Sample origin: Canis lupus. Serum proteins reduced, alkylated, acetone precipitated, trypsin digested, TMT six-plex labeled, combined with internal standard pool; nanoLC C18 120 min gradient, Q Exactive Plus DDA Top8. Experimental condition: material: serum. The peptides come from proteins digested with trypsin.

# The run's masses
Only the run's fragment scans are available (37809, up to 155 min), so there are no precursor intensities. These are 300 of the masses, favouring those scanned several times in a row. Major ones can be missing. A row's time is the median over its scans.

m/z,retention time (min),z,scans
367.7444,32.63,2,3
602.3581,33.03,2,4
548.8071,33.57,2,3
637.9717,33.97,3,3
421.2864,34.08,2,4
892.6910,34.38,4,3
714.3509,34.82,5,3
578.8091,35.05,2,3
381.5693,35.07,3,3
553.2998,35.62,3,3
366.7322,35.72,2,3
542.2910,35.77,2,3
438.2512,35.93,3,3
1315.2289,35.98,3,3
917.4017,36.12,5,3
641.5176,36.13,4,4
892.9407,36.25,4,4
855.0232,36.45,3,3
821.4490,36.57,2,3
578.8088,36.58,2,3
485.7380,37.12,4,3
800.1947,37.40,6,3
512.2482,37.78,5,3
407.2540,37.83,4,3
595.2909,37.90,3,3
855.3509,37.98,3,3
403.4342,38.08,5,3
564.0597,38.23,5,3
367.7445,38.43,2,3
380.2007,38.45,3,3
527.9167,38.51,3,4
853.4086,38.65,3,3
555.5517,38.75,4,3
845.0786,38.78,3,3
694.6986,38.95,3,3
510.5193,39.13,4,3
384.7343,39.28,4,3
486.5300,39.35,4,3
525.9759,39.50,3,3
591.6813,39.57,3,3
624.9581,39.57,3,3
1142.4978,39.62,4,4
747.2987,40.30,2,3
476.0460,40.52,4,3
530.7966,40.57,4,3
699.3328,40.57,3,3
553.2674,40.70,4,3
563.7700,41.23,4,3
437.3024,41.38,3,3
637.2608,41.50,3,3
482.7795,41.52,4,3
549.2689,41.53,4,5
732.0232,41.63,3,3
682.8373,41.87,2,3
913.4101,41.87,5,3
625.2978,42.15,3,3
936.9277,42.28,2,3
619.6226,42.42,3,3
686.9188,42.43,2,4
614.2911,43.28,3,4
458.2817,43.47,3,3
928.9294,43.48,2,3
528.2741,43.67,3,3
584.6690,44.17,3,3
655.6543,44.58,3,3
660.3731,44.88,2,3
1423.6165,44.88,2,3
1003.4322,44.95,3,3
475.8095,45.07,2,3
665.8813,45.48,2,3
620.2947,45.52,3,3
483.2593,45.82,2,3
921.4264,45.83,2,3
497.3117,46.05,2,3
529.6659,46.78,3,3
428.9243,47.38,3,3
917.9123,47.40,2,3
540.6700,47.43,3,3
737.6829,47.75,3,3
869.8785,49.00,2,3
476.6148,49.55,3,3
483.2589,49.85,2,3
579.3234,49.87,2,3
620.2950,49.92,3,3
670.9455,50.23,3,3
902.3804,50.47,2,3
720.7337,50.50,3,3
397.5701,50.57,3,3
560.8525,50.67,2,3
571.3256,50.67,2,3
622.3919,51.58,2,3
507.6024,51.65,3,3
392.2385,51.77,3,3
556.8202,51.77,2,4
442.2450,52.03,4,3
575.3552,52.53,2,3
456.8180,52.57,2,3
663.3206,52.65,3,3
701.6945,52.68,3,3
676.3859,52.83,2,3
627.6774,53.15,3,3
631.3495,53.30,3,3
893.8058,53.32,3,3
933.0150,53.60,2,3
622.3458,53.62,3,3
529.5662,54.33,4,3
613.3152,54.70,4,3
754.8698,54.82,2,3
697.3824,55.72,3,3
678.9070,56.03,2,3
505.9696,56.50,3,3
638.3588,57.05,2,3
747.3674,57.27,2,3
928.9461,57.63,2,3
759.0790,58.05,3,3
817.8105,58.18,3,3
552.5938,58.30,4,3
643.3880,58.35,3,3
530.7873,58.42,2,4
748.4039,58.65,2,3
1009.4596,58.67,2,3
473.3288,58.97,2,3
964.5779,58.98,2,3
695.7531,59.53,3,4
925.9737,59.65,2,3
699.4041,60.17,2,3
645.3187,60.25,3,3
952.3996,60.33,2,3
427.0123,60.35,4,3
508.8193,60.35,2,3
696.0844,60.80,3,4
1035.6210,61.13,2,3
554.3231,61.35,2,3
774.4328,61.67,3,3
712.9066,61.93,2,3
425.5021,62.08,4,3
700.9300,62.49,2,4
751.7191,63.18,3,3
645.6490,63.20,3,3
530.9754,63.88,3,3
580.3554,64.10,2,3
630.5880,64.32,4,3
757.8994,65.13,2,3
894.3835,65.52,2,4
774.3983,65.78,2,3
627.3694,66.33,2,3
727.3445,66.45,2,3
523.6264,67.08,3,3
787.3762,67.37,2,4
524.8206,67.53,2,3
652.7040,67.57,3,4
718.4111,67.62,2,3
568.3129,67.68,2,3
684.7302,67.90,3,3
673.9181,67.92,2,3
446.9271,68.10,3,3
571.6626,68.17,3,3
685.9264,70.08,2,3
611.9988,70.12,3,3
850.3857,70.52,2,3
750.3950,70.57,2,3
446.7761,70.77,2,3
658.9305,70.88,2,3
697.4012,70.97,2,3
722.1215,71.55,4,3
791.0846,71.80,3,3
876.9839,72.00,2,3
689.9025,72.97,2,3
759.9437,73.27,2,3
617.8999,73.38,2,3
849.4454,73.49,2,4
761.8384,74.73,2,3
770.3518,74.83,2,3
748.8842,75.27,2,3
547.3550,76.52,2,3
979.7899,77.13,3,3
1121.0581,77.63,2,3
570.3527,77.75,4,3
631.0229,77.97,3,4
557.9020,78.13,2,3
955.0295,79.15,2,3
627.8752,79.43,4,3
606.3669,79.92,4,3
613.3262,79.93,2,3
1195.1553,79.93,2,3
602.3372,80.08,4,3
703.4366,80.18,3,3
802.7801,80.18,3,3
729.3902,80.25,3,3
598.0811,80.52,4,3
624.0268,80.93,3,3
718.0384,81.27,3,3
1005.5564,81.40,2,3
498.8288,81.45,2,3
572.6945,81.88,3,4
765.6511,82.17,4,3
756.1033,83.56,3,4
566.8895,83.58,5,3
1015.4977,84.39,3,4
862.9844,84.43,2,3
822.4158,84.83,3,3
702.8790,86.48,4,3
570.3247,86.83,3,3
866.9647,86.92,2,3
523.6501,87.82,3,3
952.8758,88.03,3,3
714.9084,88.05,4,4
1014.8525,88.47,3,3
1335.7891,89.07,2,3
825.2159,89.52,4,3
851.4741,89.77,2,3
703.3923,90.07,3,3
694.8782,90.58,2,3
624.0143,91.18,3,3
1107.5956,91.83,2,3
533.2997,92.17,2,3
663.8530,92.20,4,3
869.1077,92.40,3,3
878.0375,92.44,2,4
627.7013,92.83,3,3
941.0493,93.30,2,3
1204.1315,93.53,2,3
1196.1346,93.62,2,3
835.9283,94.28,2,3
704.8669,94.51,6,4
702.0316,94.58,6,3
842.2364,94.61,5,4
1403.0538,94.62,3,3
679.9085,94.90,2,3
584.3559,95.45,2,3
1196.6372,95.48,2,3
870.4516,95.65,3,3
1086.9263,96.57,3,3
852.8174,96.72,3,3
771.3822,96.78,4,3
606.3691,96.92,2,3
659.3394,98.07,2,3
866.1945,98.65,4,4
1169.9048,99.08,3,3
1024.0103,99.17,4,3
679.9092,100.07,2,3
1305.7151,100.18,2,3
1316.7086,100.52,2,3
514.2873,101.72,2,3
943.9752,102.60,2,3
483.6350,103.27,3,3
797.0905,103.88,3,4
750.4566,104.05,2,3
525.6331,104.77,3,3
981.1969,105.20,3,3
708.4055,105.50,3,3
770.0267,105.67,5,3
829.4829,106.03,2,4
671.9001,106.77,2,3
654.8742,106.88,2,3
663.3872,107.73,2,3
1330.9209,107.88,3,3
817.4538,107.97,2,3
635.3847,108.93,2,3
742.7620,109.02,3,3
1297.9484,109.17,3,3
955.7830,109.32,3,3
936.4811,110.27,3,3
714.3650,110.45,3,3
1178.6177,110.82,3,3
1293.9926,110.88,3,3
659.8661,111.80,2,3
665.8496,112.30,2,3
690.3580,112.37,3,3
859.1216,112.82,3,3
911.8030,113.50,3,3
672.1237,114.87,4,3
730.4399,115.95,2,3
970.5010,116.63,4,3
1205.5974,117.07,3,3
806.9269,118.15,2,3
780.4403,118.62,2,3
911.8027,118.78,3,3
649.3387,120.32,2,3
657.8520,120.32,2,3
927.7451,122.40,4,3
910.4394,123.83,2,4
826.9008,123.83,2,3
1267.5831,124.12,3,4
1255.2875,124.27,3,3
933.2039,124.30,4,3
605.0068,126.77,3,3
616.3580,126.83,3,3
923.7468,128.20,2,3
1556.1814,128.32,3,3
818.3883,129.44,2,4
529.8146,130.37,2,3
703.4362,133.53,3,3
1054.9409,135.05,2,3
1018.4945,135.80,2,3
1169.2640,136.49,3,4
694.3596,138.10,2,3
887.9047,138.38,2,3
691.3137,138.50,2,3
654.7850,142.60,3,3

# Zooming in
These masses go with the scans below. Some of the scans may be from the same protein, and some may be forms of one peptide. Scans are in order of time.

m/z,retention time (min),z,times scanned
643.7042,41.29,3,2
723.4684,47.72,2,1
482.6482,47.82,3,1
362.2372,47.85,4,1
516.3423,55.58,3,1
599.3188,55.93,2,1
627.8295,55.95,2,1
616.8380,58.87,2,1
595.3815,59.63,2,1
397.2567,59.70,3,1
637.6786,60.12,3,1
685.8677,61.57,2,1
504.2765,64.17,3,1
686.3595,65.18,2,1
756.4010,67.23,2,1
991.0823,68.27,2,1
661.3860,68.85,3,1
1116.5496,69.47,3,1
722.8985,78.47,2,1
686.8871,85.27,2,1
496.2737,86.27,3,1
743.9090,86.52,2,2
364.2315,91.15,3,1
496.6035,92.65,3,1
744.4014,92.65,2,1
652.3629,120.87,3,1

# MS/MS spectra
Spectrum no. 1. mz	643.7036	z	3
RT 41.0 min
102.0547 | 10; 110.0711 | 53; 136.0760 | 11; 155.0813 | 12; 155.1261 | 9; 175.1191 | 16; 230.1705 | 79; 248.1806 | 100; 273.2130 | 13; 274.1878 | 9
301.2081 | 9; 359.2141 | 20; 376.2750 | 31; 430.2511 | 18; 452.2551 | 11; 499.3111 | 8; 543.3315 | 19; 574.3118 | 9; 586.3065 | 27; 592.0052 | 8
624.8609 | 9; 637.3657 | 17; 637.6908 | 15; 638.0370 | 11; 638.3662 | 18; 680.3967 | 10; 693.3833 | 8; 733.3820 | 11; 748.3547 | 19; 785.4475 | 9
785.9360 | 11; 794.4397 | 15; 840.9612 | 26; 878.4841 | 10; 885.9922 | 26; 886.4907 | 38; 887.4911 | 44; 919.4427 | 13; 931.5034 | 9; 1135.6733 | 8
Candidate peptides:
  [TMT6plex]-EAIYSGYIRN[Deamidated]RK[TMT6plex] 20%
  [TMT6plex]-EAIYSGYIRNRK[TMT6plex] with an M+1 precursor 10%
Either deamidation, or the instrument picked a heavier isotope.
Explained peaks (top candidate): y1 (376.2750); y11^2 (785.9360); b1 (359.2141); b2 (430.2511); b3 (543.3315); precursor-H2O^3 (637.6908); precursor-NH3^3 (638.0370); immonium E (102.0547); immonium Y (136.0760); intact tag (230.1705); precursor-NH3^3 iso1 (638.3662)

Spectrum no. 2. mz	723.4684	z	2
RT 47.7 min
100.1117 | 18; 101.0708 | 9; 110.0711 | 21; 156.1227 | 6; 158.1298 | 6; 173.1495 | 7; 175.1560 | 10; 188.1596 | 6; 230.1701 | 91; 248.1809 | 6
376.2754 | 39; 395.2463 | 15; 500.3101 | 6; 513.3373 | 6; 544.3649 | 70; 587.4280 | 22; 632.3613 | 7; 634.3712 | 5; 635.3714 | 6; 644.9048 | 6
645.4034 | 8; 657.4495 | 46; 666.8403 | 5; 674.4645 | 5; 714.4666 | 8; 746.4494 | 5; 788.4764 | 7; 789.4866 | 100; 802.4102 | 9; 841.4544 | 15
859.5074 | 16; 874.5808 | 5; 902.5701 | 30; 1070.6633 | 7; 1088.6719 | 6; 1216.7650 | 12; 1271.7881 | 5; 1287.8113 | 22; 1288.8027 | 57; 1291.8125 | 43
Candidate peptides:
  [TMT6plex]-K[TMT6plex]SDIPAK[TMT6plex] 99%
Explained peaks: y1 (376.2754); y3 (544.3649); y4 (657.4495); y6 (859.5074); b1 (587.4280); b2 (674.4645); b3 (789.4866); b4 (902.5701); b5^2 (500.3101); b6 (1070.6633); a4 (874.5808); precursor-H2O^2 (714.4666); intact tag (230.1701)

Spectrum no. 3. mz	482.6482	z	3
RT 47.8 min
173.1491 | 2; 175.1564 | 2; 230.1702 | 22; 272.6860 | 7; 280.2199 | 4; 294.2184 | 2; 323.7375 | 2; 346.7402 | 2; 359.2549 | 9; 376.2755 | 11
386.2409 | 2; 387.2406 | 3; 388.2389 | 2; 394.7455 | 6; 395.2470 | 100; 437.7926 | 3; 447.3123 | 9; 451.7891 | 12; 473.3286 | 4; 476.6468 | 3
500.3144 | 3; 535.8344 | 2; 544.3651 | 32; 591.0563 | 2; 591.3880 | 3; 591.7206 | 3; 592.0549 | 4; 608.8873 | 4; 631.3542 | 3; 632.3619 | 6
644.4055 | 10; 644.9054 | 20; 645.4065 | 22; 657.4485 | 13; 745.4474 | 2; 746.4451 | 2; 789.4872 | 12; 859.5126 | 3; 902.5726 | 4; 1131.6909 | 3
The same neutral mass as scan 2, in a different charge state and at about the same time. Shared peaks include scan 2's b3, b4, b5^2, y1, y3, y4 and y6.
Candidate peptides:
  [TMT6plex]-K[TMT6plex]SDIPAK[TMT6plex] 99%
Explained peaks: y1 (376.2755); y2 (447.3123); y3 (544.3651); y3^2 (272.6860); y4 (657.4485); y6 (859.5126); b1^2 (294.2184); b3 (789.4872); b3^2 (395.2470); b4 (902.5726); b4^2 (451.7891); b5^2 (500.3144); b6^2 (535.8344); b3-H2O^2 (386.2409); precursor-H2O^3 (476.6468); intact tag (230.1702)

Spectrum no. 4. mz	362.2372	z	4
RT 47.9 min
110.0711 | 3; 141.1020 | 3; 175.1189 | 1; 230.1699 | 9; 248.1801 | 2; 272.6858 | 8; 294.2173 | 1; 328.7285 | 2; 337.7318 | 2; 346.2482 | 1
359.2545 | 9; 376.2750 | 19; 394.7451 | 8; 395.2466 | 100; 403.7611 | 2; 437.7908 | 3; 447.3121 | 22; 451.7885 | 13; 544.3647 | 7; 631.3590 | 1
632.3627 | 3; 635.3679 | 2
The same neutral mass as scan 3, in a different charge state and at about the same time. The peaks in common include scan 3's b1^2, b3^2, b4^2, y1, y2, y3 and y3^2.
Candidate peptides:
  [TMT6plex]-K[TMT6plex]SDIPAK[TMT6plex] 99%
Explained peaks: y1 (376.2750); y2 (447.3121); y3 (544.3647); y3^2 (272.6858); b1^2 (294.2173); b2^2 (337.7318); b3^2 (395.2466); b4^2 (451.7885); b2-H2O^2 (328.7285); intact tag (230.1699)

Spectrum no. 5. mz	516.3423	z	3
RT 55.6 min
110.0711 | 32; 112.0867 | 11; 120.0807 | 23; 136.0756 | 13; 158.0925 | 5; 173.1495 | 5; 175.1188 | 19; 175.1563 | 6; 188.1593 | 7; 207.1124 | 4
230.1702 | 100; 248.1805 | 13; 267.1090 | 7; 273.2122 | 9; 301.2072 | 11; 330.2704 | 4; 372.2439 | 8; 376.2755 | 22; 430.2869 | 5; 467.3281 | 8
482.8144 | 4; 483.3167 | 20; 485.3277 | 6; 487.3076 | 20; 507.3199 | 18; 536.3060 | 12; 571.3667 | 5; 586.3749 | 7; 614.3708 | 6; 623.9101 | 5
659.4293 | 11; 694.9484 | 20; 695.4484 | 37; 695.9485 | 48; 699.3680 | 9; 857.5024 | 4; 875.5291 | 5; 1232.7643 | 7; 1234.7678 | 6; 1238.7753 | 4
Candidate peptides:
  [TMT6plex]-AAIESIK[TMT6plex]K[TMT6plex] 90%
Explained peaks: y1 (376.2755); y4^2 (467.3281); y7^2 (623.9101); b1 (301.2072); b2 (372.2439); b3 (485.3277); b4 (614.3708); b7^2 (586.3749); a1 (273.2122); intact tag (230.1702)

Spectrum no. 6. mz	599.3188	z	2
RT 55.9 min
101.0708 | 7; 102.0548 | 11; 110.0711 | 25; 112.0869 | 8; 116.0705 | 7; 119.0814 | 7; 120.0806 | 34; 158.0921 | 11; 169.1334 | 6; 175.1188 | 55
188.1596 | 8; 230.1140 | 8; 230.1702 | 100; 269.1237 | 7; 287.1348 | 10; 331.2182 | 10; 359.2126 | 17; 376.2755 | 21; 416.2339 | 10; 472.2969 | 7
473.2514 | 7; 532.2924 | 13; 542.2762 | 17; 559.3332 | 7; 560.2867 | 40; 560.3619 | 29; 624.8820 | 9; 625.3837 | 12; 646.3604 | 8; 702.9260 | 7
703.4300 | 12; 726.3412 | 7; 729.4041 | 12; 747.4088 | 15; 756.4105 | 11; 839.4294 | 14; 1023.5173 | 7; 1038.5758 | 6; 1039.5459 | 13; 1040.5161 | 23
Candidate peptides:
  [TMT6plex]-EISSTFER 99%
Explained peaks: y1 (175.1188); y6 (726.3412); y7 (839.4294); b1 (359.2126); b2 (472.2969); b3 (559.3332); b4 (646.3604); b5 (747.4088); b7 (1023.5173); y1-NH3 (158.0921); y2-NH3 (287.1348); b5-H2O (729.4041); a1 (331.2182); immonium E (102.0548); immonium R-NH3 (112.0869); immonium F (120.0806); intact tag (230.1702)

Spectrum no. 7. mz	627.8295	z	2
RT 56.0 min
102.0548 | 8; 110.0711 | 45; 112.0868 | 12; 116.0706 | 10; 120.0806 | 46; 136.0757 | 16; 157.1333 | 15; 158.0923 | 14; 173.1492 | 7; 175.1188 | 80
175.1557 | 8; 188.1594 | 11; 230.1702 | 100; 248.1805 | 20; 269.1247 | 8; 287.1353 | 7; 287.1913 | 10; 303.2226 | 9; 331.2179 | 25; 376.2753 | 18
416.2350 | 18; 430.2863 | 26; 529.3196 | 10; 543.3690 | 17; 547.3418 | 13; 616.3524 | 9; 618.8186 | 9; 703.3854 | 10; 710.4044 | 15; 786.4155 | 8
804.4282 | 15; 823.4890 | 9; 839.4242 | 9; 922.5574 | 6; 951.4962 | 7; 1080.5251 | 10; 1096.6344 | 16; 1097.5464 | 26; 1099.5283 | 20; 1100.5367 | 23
Against scan 6, the neutral mass is about 57.02 Da heavier. Shared peaks include that scan's y1 and y7. Shifted by that mass: that scan's b1 to 416.2350 (b2 here), b2 to 529.3196 (b3 here), b3 to 616.3524 (b4 here), b4 to 703.3854 (b5 here), b5 to 804.4282 (b6 here).
Candidate peptides:
  [TMT6plex]-GEISSTFER 99%
Explained peaks: y1 (175.1188); y7 (839.4242); b1 (287.1913); b2 (416.2350); b3 (529.3196); b4 (616.3524); b5 (703.3854); b6 (804.4282); b7 (951.4962); y1-NH3 (158.0923); y2-NH3 (287.1353); b6-H2O (786.4155); precursor-H2O^2 (618.8186); immonium E (102.0548); immonium R-NH3 (112.0868); immonium F (120.0806); intact tag (230.1702)

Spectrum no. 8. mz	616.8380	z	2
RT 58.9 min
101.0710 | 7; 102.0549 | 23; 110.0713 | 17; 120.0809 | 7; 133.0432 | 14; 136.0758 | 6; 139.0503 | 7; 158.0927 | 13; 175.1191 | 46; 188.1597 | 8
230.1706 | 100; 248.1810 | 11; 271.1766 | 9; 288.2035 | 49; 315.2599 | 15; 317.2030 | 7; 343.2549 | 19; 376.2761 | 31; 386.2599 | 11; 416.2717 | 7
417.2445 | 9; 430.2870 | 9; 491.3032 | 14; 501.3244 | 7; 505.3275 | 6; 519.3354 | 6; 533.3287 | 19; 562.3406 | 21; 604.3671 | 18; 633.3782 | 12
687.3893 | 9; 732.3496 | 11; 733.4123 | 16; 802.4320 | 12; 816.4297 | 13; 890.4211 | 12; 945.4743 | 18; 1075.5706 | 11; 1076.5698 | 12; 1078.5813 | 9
Candidate peptides:
  [TMT6plex]-LSEQEELR 99%
Explained peaks: y1 (175.1191); y2 (288.2035); y3 (417.2445); y7 (890.4211); b1 (343.2549); b2 (430.2870); b4 (687.3893); b5 (816.4297); b6 (945.4743); y1-NH3 (158.0927); y2-NH3 (271.1766); a1 (315.2599); immonium Q (101.0710); immonium E (102.0549); intact tag (230.1706)

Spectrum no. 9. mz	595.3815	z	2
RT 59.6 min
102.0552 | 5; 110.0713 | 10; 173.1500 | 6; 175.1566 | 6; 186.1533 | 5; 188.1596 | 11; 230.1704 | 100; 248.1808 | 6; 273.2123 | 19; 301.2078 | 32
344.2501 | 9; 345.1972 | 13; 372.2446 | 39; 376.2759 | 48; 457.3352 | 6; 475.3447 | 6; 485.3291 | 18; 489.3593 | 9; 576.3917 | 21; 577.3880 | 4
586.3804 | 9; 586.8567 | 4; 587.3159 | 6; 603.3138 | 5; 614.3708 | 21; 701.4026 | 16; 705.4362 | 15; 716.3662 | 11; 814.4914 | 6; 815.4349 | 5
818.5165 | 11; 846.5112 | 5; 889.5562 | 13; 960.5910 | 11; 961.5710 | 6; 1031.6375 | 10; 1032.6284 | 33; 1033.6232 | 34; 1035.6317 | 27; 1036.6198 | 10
Relative to scan 5, this peptide measures about 357.26 Da lighter. Shared peaks include that scan's b1, b2, b3, b4 and y1.
Candidate peptides:
  [TMT6plex]-AAIESIK[TMT6plex] 99%
Explained peaks: y1 (376.2759); y2 (489.3593); y3 (576.3917); y4 (705.4362); y5 (818.5165); y6 (889.5562); b1 (301.2078); b2 (372.2446); b3 (485.3291); b4 (614.3708); b5 (701.4026); b6 (814.4914); a1 (273.2123); a2 (344.2501); a3 (457.3352); precursor-H2O^2 (586.3804); immonium E (102.0552); intact tag (230.1704)

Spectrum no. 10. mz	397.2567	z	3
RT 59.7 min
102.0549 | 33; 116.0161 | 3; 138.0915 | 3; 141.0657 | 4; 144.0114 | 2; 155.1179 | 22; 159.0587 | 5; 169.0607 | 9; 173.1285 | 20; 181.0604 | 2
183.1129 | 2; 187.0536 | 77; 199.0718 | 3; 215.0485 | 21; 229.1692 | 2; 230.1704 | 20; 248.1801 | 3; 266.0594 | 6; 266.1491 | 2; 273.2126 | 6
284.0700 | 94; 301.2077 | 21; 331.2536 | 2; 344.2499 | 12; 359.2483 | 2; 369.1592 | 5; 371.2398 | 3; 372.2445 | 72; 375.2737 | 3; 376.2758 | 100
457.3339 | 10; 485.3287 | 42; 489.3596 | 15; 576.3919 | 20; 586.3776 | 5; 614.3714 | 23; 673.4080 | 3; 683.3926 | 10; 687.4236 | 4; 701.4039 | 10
Same neutral mass as scan 9, in a different charge state and at about the same time. The peaks in common include scan 9's b1, b2, b3, b4, b5, y1, y2 and y3.
Candidate peptides:
  [TMT6plex]-AAIESIK[TMT6plex] 99%
Explained peaks: y1 (376.2758); y2 (489.3596); y3 (576.3919); b1 (301.2077); b2 (372.2445); b3 (485.3287); b4 (614.3714); b5 (701.4039); y1-NH3 (359.2483); y4-H2O (687.4236); b5-H2O (683.3926); a1 (273.2126); a2 (344.2499); a3 (457.3339); a4 (586.3776); a5 (673.4080); immonium E (102.0549); intact tag (230.1704)

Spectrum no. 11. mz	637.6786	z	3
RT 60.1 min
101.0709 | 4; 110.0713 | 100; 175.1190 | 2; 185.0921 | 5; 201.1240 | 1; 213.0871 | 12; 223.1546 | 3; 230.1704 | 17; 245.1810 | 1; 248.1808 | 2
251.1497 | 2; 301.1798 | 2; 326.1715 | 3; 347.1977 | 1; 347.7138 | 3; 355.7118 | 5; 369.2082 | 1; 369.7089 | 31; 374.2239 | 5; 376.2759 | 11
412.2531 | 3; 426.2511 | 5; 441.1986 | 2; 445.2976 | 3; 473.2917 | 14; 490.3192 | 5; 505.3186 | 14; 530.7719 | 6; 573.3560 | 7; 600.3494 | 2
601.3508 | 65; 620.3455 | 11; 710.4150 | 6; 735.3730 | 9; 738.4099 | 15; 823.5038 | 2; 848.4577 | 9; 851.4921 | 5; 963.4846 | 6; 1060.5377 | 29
Candidate peptides:
  [TMT6plex]-GSVQHLPDLDDEK[TMT6plex] 75%
Explained peaks: y1 (376.2759); y2 (505.3186); y3 (620.3455); y4 (735.3730); y5 (848.4577); y6 (963.4846); y7 (1060.5377); y7^2 (530.7719); b2 (374.2239); b3 (473.2917); b4 (601.3508); b5 (738.4099); b5^2 (369.7089); b6 (851.4921); b6^2 (426.2511); a3 (445.2976); a4 (573.3560); a5 (710.4150); a6 (823.5038); internal PD-CO (185.0921); internal PD (213.0871); internal HL-CO (223.1546); internal HL (251.1497); internal LPD (326.1715); internal PDLD (441.1986); immonium Q (101.0709); immonium H (110.0713); intact tag (230.1704)

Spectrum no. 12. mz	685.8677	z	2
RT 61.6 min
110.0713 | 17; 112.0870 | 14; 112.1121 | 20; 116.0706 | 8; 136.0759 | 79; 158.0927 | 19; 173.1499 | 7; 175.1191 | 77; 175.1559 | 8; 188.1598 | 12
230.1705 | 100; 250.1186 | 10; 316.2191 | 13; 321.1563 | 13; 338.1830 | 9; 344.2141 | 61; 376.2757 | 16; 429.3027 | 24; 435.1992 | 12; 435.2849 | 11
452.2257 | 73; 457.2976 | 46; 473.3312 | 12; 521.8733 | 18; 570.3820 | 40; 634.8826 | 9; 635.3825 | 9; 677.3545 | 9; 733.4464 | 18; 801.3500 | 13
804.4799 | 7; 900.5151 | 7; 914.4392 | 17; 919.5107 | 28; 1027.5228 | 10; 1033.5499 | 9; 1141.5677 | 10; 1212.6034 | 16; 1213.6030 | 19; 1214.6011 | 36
Candidate peptides:
  [TMT6plex]-NIIYADNYR 99%
Explained peaks: y1 (175.1191); y2 (338.1830); y3 (452.2257); y6 (801.3500); y7 (914.4392); y8 (1027.5228); b1 (344.2141); b2 (457.2976); b3 (570.3820); b4 (733.4464); b5 (804.4799); b6 (919.5107); b7 (1033.5499); y1-NH3 (158.0927); y2-NH3 (321.1563); y3-NH3 (435.1992); a1 (316.2191); a2 (429.3027); precursor-NH3^2 (677.3545); immonium R-NH3 (112.0870); immonium Y (136.0759); intact tag (230.1705)

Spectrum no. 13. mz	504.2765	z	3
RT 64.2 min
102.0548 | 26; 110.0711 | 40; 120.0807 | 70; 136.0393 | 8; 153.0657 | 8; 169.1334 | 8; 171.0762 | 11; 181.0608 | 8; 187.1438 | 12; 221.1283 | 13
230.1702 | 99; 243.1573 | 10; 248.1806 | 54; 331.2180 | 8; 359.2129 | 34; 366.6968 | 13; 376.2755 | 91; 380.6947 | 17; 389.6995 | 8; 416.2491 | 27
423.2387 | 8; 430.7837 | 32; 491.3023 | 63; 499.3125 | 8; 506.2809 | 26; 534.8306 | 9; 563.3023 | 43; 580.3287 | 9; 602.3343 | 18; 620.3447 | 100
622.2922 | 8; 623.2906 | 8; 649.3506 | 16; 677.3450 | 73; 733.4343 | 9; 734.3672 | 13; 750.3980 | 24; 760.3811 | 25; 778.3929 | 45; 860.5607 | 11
Candidate peptides:
  [TMT6plex]-EFGNTLEDK[TMT6plex] 99%
Explained peaks: y1 (376.2755); y2 (491.3023); y3 (620.3447); y4 (733.4343); b1 (359.2129); b2 (506.2809); b3 (563.3023); b4 (677.3450); b5 (778.3929); y3-H2O (602.3343); b5-H2O (760.3811); a1 (331.2180); a4 (649.3506); a5 (750.3980); immonium E (102.0548); immonium F (120.0807); intact tag (230.1702)

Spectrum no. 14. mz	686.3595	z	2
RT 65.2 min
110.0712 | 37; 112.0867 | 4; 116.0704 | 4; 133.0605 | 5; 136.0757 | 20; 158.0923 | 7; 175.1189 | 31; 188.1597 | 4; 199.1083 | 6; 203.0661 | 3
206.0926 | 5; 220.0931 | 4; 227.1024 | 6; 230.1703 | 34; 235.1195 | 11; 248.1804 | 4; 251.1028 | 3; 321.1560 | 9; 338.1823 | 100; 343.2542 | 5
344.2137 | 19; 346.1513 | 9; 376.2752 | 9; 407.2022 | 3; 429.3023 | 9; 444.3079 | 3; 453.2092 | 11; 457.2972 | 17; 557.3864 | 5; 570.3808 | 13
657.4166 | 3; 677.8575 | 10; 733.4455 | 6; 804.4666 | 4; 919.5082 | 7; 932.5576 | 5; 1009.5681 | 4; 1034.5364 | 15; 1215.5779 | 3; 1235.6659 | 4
Relative to scan 12, the neutral mass is about 0.98 Da heavier. Shared peaks include scan 12's b1, b2, b3, b4, b6, y1 and y2. Moved by the same mass: scan 12's b7 to 1034.5364, y3 to 453.2092.
Candidate peptides:
  [TMT6plex]-NIIYADN[Deamidated]YR 99%
Explained peaks: y1 (175.1189); y2 (338.1823); y3 (453.2092); b1 (344.2137); b2 (457.2972); b3 (570.3808); b4 (733.4455); b6 (919.5082); b7 (1034.5364); y1-NH3 (158.0923); y2-NH3 (321.1560); a2 (429.3023); immonium R-NH3 (112.0867); immonium Y (136.0757); intact tag (230.1703)

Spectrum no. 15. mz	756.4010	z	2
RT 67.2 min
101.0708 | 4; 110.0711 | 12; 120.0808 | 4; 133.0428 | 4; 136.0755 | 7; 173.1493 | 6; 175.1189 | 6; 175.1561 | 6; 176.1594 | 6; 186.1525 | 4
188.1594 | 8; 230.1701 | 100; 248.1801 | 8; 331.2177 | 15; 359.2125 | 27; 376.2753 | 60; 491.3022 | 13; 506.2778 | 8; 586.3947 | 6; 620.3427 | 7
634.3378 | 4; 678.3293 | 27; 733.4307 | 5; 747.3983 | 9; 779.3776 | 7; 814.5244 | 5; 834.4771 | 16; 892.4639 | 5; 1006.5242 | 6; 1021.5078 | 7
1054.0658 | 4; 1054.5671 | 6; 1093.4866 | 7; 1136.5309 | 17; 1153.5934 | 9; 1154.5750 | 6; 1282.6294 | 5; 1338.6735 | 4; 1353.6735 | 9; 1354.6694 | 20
Relative to scan 13, this peptide measures about 0.98 Da heavier. The peaks in common include that scan's b1, b2, y1, y2, y3 and y4. Moved by the same mass: that scan's b4 to 678.3293, b5 to 779.3776.
Candidate peptides:
  [TMT6plex]-EFGN[Deamidated]TLEDK[TMT6plex] 99%
Explained peaks: y1 (376.2753); y2 (491.3022); y3 (620.3427); y4 (733.4307); y5 (834.4771); y7 (1006.5242); y8 (1153.5934); b1 (359.2125); b2 (506.2778); b4 (678.3293); b5 (779.3776); b6 (892.4639); b7 (1021.5078); b8 (1136.5309); a1 (331.2177); precursor-H2O^2 (747.3983); immonium F (120.0808); intact tag (230.1701)

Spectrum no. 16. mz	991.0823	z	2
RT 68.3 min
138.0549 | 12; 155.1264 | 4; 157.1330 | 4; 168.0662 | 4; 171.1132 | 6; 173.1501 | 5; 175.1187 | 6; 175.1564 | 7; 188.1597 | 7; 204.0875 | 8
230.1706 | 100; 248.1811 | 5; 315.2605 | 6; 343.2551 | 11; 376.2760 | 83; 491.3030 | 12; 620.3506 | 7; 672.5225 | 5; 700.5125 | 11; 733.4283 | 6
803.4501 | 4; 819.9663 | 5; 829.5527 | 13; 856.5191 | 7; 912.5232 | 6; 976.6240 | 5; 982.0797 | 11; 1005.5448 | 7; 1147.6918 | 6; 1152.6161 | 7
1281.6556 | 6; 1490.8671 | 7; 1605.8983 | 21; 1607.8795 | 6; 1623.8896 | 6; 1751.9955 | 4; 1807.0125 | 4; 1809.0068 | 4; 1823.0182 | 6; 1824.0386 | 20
Against scan 13, this peptide measures about 470.34 Da heavier. Recurring here: scan 13's y1, y2, y3 and y4. Moved by the same mass: that scan's b1 to 829.5527 (b3 here), b2 to 976.6240 (b4 here), b4 to 1147.6918 (b6 here).
Candidate peptides:
  [TMT6plex]-LK[TMT6plex]EFGNTLEDK[TMT6plex] 99%
Explained peaks: y1 (376.2760); y2 (491.3030); y3 (620.3506); y4 (733.4283); y7 (1005.5448); y8 (1152.6161); y9 (1281.6556); y10^2 (819.9663); b1 (343.2551); b2 (700.5125); b3 (829.5527); b4 (976.6240); b6 (1147.6918); b9 (1490.8671); b10 (1605.8983); b10^2 (803.4501); a1 (315.2605); a2 (672.5225); precursor-H2O^2 (982.0797); intact tag (230.1706)

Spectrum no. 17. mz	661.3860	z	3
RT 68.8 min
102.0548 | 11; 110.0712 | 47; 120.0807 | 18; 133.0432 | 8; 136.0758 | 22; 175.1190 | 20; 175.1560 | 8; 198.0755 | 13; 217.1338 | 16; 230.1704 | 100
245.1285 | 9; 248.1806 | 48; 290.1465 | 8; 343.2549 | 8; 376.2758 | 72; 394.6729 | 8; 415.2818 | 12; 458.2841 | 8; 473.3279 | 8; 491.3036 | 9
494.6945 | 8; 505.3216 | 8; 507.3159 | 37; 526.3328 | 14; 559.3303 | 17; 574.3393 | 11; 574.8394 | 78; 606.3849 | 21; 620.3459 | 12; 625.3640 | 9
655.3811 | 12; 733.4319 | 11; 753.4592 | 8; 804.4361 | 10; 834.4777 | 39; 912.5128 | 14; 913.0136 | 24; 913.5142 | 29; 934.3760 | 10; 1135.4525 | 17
Against scan 16, this peptide measures about 0.99 Da heavier. Recurring here: scan 16's b1, y1, y2, y3 and y4.
Candidate peptides:
  [TMT6plex]-LK[TMT6plex]EFGN[Deamidated]TLEDK[TMT6plex] 98%
Explained peaks: y1 (376.2758); y2 (491.3036); y3 (620.3459); y4 (733.4319); y5 (834.4777); b1 (343.2549); b3^2 (415.2818); b6^2 (574.8394); b7^2 (625.3640); precursor-H2O^3 (655.3811); immonium E (102.0548); immonium F (120.0807); intact tag (230.1704)

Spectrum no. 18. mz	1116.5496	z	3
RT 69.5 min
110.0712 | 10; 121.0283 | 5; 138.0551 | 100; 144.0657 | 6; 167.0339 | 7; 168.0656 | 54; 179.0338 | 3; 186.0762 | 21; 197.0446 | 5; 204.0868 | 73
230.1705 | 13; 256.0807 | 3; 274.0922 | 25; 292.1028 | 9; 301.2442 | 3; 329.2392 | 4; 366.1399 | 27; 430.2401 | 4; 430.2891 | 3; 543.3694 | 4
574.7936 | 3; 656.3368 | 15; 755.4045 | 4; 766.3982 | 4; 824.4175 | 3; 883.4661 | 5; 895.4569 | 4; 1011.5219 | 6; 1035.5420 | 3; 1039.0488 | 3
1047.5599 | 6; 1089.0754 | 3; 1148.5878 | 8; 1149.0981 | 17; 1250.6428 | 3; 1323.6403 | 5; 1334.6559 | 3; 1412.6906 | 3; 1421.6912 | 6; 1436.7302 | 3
Candidate peptides:
  [TMT6plex]-VTISC[Carbamidomethyl]TGSSSNIGGNYVSWHQQVPETGPR 99%
Explained peaks: y4 (430.2401); y6 (656.3368); y7 (755.4045); y8 (883.4661); y9 (1011.5219); y10 (1148.5878); y10^2 (574.7936); y11 (1334.6559); y12 (1421.6912); b1 (329.2392); b2 (430.2891); b3 (543.3694); b8 (1035.5420); b11 (1323.6403); b12 (1436.7302); a1 (301.2442); immonium H (110.0712); intact tag (230.1705)

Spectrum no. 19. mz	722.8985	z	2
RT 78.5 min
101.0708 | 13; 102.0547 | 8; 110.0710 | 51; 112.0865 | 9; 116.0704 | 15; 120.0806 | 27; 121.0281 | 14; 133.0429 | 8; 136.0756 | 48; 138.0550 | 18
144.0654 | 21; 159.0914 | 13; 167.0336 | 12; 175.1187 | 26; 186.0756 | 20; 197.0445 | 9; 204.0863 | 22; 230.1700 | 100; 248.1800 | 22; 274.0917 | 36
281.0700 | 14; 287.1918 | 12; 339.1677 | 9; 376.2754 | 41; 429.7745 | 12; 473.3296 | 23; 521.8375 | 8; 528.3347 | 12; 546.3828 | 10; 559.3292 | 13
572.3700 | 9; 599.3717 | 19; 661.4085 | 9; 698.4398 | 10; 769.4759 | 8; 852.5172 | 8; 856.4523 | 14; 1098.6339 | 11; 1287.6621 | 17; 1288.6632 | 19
Candidate peptides:
  [TMT6plex]-GPAWSQPLFGR 55%
Explained peaks: y1 (175.1187); b1 (287.1918); b6 (856.4523); immonium Q (101.0708); immonium R-NH3 (112.0865); immonium F (120.0806); immonium W (159.0914); intact tag (230.1700)

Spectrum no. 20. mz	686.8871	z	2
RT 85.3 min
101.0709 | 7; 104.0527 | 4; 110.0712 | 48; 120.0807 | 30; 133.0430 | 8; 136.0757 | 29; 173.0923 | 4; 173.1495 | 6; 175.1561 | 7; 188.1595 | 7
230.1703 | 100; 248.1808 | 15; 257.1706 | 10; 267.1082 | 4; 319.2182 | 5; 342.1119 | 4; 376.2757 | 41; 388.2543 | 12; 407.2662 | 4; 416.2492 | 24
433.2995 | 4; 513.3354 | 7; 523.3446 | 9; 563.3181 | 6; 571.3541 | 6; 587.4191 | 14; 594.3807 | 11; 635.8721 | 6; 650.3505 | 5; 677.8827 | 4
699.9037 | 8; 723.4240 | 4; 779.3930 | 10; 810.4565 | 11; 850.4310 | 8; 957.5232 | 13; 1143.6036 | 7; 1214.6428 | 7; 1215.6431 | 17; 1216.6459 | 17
Candidate peptides:
  [TMT6plex]-WFSEAFK[TMT6plex] 99%
Explained peaks: y1 (376.2757); y2 (523.3446); y3 (594.3807); y4 (723.4240); y5 (810.4565); y6 (957.5232); b1 (416.2492); b2 (563.3181); b3 (650.3505); b4 (779.3930); b5 (850.4310); a1 (388.2543); precursor-H2O^2 (677.8827); immonium F (120.0807); intact tag (230.1703)

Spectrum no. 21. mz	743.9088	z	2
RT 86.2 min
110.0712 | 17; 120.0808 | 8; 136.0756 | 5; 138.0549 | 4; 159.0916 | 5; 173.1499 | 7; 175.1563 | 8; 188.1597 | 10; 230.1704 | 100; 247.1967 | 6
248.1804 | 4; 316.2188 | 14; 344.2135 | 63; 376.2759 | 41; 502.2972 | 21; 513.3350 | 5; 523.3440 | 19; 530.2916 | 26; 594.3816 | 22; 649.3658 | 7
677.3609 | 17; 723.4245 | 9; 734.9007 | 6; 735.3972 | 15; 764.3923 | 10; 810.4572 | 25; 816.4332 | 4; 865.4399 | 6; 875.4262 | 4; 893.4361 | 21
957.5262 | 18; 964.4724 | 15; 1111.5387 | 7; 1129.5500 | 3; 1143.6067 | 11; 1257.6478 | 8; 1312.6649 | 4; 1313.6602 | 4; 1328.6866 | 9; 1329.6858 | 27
Compared with scan 20, the neutral mass is about 114.04 Da heavier. Recurring here: that scan's y1, y2, y3, y4, y5 and y6. Shifted by that mass: scan 20's b1 to 530.2916 (b2 here), b2 to 677.3609 (b3 here), b3 to 764.3923 (b4 here), b4 to 893.4361 (b5 here), b5 to 964.4724 (b6 here).
Candidate peptides:
  [TMT6plex]-NWFSEAFK[TMT6plex] 99%
Explained peaks: y1 (376.2759); y2 (523.3440); y3 (594.3816); y4 (723.4245); y5 (810.4572); y6 (957.5262); y7 (1143.6067); b1 (344.2135); b2 (530.2916); b3 (677.3609); b4 (764.3923); b5 (893.4361); b6 (964.4724); b7 (1111.5387); b5-H2O (875.4262); a1 (316.2188); a2 (502.2972); a3 (649.3658); a5 (865.4399); precursor-H2O^2 (734.9007); precursor-NH3^2 (735.3972); immonium F (120.0808); immonium W (159.0916); intact tag (230.1704)

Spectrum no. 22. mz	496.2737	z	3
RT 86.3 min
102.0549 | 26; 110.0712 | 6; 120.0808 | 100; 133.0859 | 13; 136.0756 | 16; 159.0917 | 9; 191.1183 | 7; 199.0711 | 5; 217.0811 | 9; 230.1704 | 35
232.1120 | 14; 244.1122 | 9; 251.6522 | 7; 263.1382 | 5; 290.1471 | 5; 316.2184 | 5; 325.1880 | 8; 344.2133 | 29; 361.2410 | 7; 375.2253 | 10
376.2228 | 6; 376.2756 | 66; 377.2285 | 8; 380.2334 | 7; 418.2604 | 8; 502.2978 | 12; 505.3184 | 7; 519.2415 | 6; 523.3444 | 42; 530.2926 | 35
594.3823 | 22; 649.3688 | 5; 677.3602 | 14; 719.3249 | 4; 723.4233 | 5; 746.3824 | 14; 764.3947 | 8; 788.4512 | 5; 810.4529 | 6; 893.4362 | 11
The same neutral mass as scan 21, at another charge and at about the same time. The peaks in common include scan 21's b3, b4, b5, y1, y2, y3, y4 and y5.
Candidate peptides:
  [TMT6plex]-NWFSEAFK[TMT6plex] 99%
Explained peaks: y1 (376.2756); y2 (523.3444); y3 (594.3823); y4 (723.4233); y5 (810.4529); b1 (344.2133); b2 (530.2926); b3 (677.3602); b4 (764.3947); b5 (893.4362); b4-H2O (746.3824); a1 (316.2184); a2 (502.2978); a3 (649.3688); internal SE-H2O (199.0711); internal SE (217.0811); immonium E (102.0549); immonium F (120.0808); immonium W (159.0917); intact tag (230.1704)

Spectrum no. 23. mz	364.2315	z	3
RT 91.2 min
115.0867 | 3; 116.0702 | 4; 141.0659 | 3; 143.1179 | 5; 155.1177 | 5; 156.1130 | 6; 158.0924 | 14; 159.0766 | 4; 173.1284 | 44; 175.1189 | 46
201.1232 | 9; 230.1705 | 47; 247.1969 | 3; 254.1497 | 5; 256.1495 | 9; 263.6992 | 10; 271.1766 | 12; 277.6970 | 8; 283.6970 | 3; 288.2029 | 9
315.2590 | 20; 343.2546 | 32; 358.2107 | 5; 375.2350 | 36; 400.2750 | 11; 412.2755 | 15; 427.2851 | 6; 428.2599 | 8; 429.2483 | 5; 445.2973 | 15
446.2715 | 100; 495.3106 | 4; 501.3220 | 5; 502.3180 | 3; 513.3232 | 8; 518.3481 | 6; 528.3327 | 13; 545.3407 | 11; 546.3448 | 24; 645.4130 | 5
Candidate peptides: no confident match

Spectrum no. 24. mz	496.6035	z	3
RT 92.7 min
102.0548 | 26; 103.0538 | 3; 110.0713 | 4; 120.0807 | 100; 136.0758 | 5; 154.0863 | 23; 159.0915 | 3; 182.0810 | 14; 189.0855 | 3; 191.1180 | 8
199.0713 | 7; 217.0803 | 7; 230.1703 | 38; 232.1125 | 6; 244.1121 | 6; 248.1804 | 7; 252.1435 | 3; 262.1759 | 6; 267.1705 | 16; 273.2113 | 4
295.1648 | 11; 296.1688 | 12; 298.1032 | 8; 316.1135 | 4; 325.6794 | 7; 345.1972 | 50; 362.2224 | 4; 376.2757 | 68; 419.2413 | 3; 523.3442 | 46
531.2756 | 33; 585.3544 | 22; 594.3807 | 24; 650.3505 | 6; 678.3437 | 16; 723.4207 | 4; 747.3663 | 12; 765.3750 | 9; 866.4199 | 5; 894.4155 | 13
Against scan 21, the neutral mass is about 0.99 Da heavier. Shared peaks include scan 21's y1, y2, y3 and y4. Moved by the same mass: scan 21's b1 to 345.1972, b2 to 531.2756, b3 to 678.3437, b4 to 765.3750, b5 to 894.4155.
Candidate peptides:
  [TMT6plex]-N[Deamidated]WFSEAFK[TMT6plex] 99%
Explained peaks: y1 (376.2757); y2 (523.3442); y2^2 (262.1759); y3 (594.3807); y4 (723.4207); b1 (345.1972); b2 (531.2756); b3 (678.3437); b4 (765.3750); b5 (894.4155); b4-H2O (747.3663); a3 (650.3505); a5 (866.4199); internal SE-CO (189.0855); internal SE-H2O (199.0713); internal SE (217.0803); immonium E (102.0548); immonium F (120.0807); immonium W (159.0915); intact tag (230.1703)

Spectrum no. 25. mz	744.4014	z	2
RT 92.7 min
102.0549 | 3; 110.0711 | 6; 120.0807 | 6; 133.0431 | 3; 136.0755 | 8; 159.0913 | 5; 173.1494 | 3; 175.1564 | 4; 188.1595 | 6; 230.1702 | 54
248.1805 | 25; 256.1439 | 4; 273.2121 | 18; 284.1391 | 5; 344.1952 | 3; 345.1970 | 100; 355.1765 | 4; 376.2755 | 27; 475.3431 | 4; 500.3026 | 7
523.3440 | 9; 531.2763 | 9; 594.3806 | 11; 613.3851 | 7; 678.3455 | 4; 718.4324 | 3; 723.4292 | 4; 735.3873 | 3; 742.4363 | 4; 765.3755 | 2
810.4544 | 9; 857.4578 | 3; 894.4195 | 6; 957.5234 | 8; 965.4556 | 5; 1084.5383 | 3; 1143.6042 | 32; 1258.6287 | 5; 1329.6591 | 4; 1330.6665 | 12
The same neutral mass as scan 24, at another charge and at about the same time. Recurring here: that scan's b2, b3, b4, b5, y1, y2, y3 and y4.
Candidate peptides:
  [TMT6plex]-N[Deamidated]WFSEAFK[TMT6plex] 99%
Explained peaks: y1 (376.2755); y2 (523.3440); y3 (594.3806); y4 (723.4292); y5 (810.4544); y6 (957.5234); y7 (1143.6042); b1 (345.1970); b2 (531.2763); b3 (678.3455); b4 (765.3755); b5 (894.4195); b6 (965.4556); immonium E (102.0549); immonium F (120.0807); immonium W (159.0913); intact tag (230.1702)

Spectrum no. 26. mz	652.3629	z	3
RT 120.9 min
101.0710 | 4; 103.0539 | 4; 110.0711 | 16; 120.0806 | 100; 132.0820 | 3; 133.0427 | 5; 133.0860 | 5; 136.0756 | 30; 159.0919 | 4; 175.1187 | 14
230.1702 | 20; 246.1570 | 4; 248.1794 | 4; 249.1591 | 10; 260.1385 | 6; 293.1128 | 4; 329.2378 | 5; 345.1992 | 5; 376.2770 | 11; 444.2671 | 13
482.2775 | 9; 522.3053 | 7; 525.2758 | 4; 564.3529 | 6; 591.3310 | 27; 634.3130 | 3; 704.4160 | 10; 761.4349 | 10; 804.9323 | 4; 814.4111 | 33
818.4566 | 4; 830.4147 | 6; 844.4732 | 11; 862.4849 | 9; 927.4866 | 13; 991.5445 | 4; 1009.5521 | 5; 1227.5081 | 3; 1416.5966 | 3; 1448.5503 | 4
Candidate peptides:
  [TMT6plex]-VDFLTGPGVTTYGAGIR with an M+2 precursor 85%
Explained peaks: y1 (175.1187); b1 (329.2378); b2 (444.2671); b3 (591.3310); b4 (704.4160); b6 (862.4849); b6-H2O (844.4732); immonium F (120.0806); immonium Y (136.0756); intact tag (230.1702)

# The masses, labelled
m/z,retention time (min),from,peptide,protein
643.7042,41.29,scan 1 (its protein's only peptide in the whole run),[TMT6plex]-EAIYSGYIRN[Deamidated]RK[TMT6plex] (only a guess),"EMILIN2, if the peptide is right (rests on one peptide)"
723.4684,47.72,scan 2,[TMT6plex]-K[TMT6plex]SDIPAK[TMT6plex],APOC1
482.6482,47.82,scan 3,[TMT6plex]-K[TMT6plex]SDIPAK[TMT6plex],APOC1
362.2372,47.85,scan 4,[TMT6plex]-K[TMT6plex]SDIPAK[TMT6plex],APOC1
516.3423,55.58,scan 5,[TMT6plex]-AAIESIK[TMT6plex]K[TMT6plex],APOC1
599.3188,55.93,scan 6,[TMT6plex]-EISSTFER,APOC1
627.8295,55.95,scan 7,[TMT6plex]-GEISSTFER,APOC1
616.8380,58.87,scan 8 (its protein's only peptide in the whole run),[TMT6plex]-LSEQEELR,EMILIN2 (rests on one peptide)
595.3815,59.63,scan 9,[TMT6plex]-AAIESIK[TMT6plex],APOC1
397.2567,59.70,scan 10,[TMT6plex]-AAIESIK[TMT6plex],APOC1
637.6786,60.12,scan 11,[TMT6plex]-GSVQHLPDLDDEK[TMT6plex] (uncertain),-
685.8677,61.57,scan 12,[TMT6plex]-NIIYADNYR,Immunoglobulin V-set domain-containing protein (A0A8I3PGC2)
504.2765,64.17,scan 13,[TMT6plex]-EFGNTLEDK[TMT6plex],APOC1
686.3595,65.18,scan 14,[TMT6plex]-NIIYADN[Deamidated]YR,Immunoglobulin V-set domain-containing protein (A0A8I3PGC2)
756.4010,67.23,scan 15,[TMT6plex]-EFGN[Deamidated]TLEDK[TMT6plex],APOC1
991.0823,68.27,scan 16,[TMT6plex]-LK[TMT6plex]EFGNTLEDK[TMT6plex],APOC1
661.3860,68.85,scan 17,[TMT6plex]-LK[TMT6plex]EFGN[Deamidated]TLEDK[TMT6plex],APOC1
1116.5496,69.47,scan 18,[TMT6plex]-VTISC[Carbamidomethyl]TGSSSNIGGNYVSWHQQVPETGPR,Immunoglobulin V-set domain-containing protein (A0A8I3PGC2)
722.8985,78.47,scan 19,[TMT6plex]-GPAWSQPLFGR (uncertain),"MASP2, if the peptide is right"
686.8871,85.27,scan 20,[TMT6plex]-WFSEAFK[TMT6plex],APOC1
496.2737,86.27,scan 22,[TMT6plex]-NWFSEAFK[TMT6plex],APOC1
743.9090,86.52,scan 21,[TMT6plex]-NWFSEAFK[TMT6plex],APOC1
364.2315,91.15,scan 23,unassigned,-
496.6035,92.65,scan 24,[TMT6plex]-N[Deamidated]WFSEAFK[TMT6plex],APOC1
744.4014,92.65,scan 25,[TMT6plex]-N[Deamidated]WFSEAFK[TMT6plex],APOC1
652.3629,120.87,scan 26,[TMT6plex]-VDFLTGPGVTTYGAGIR with an M+2 precursor,MASP2

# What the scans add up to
- Scans 2, 3, 4, 5, 6, 7, 9, 10, 13, 15, 16, 17, 20, 21, 22, 24 and 25: 9 peptides of Apolipoprotein C-I (APOC1, P56595). These scans cover residues 28-36, 41-51, 54-67 and 70-77 of its 88 residues.
- Scans 12, 14 and 18: 2 peptides of Immunoglobulin V-set domain-containing protein (A0A8I3PGC2). These scans cover residues 41-78 of its 96 residues.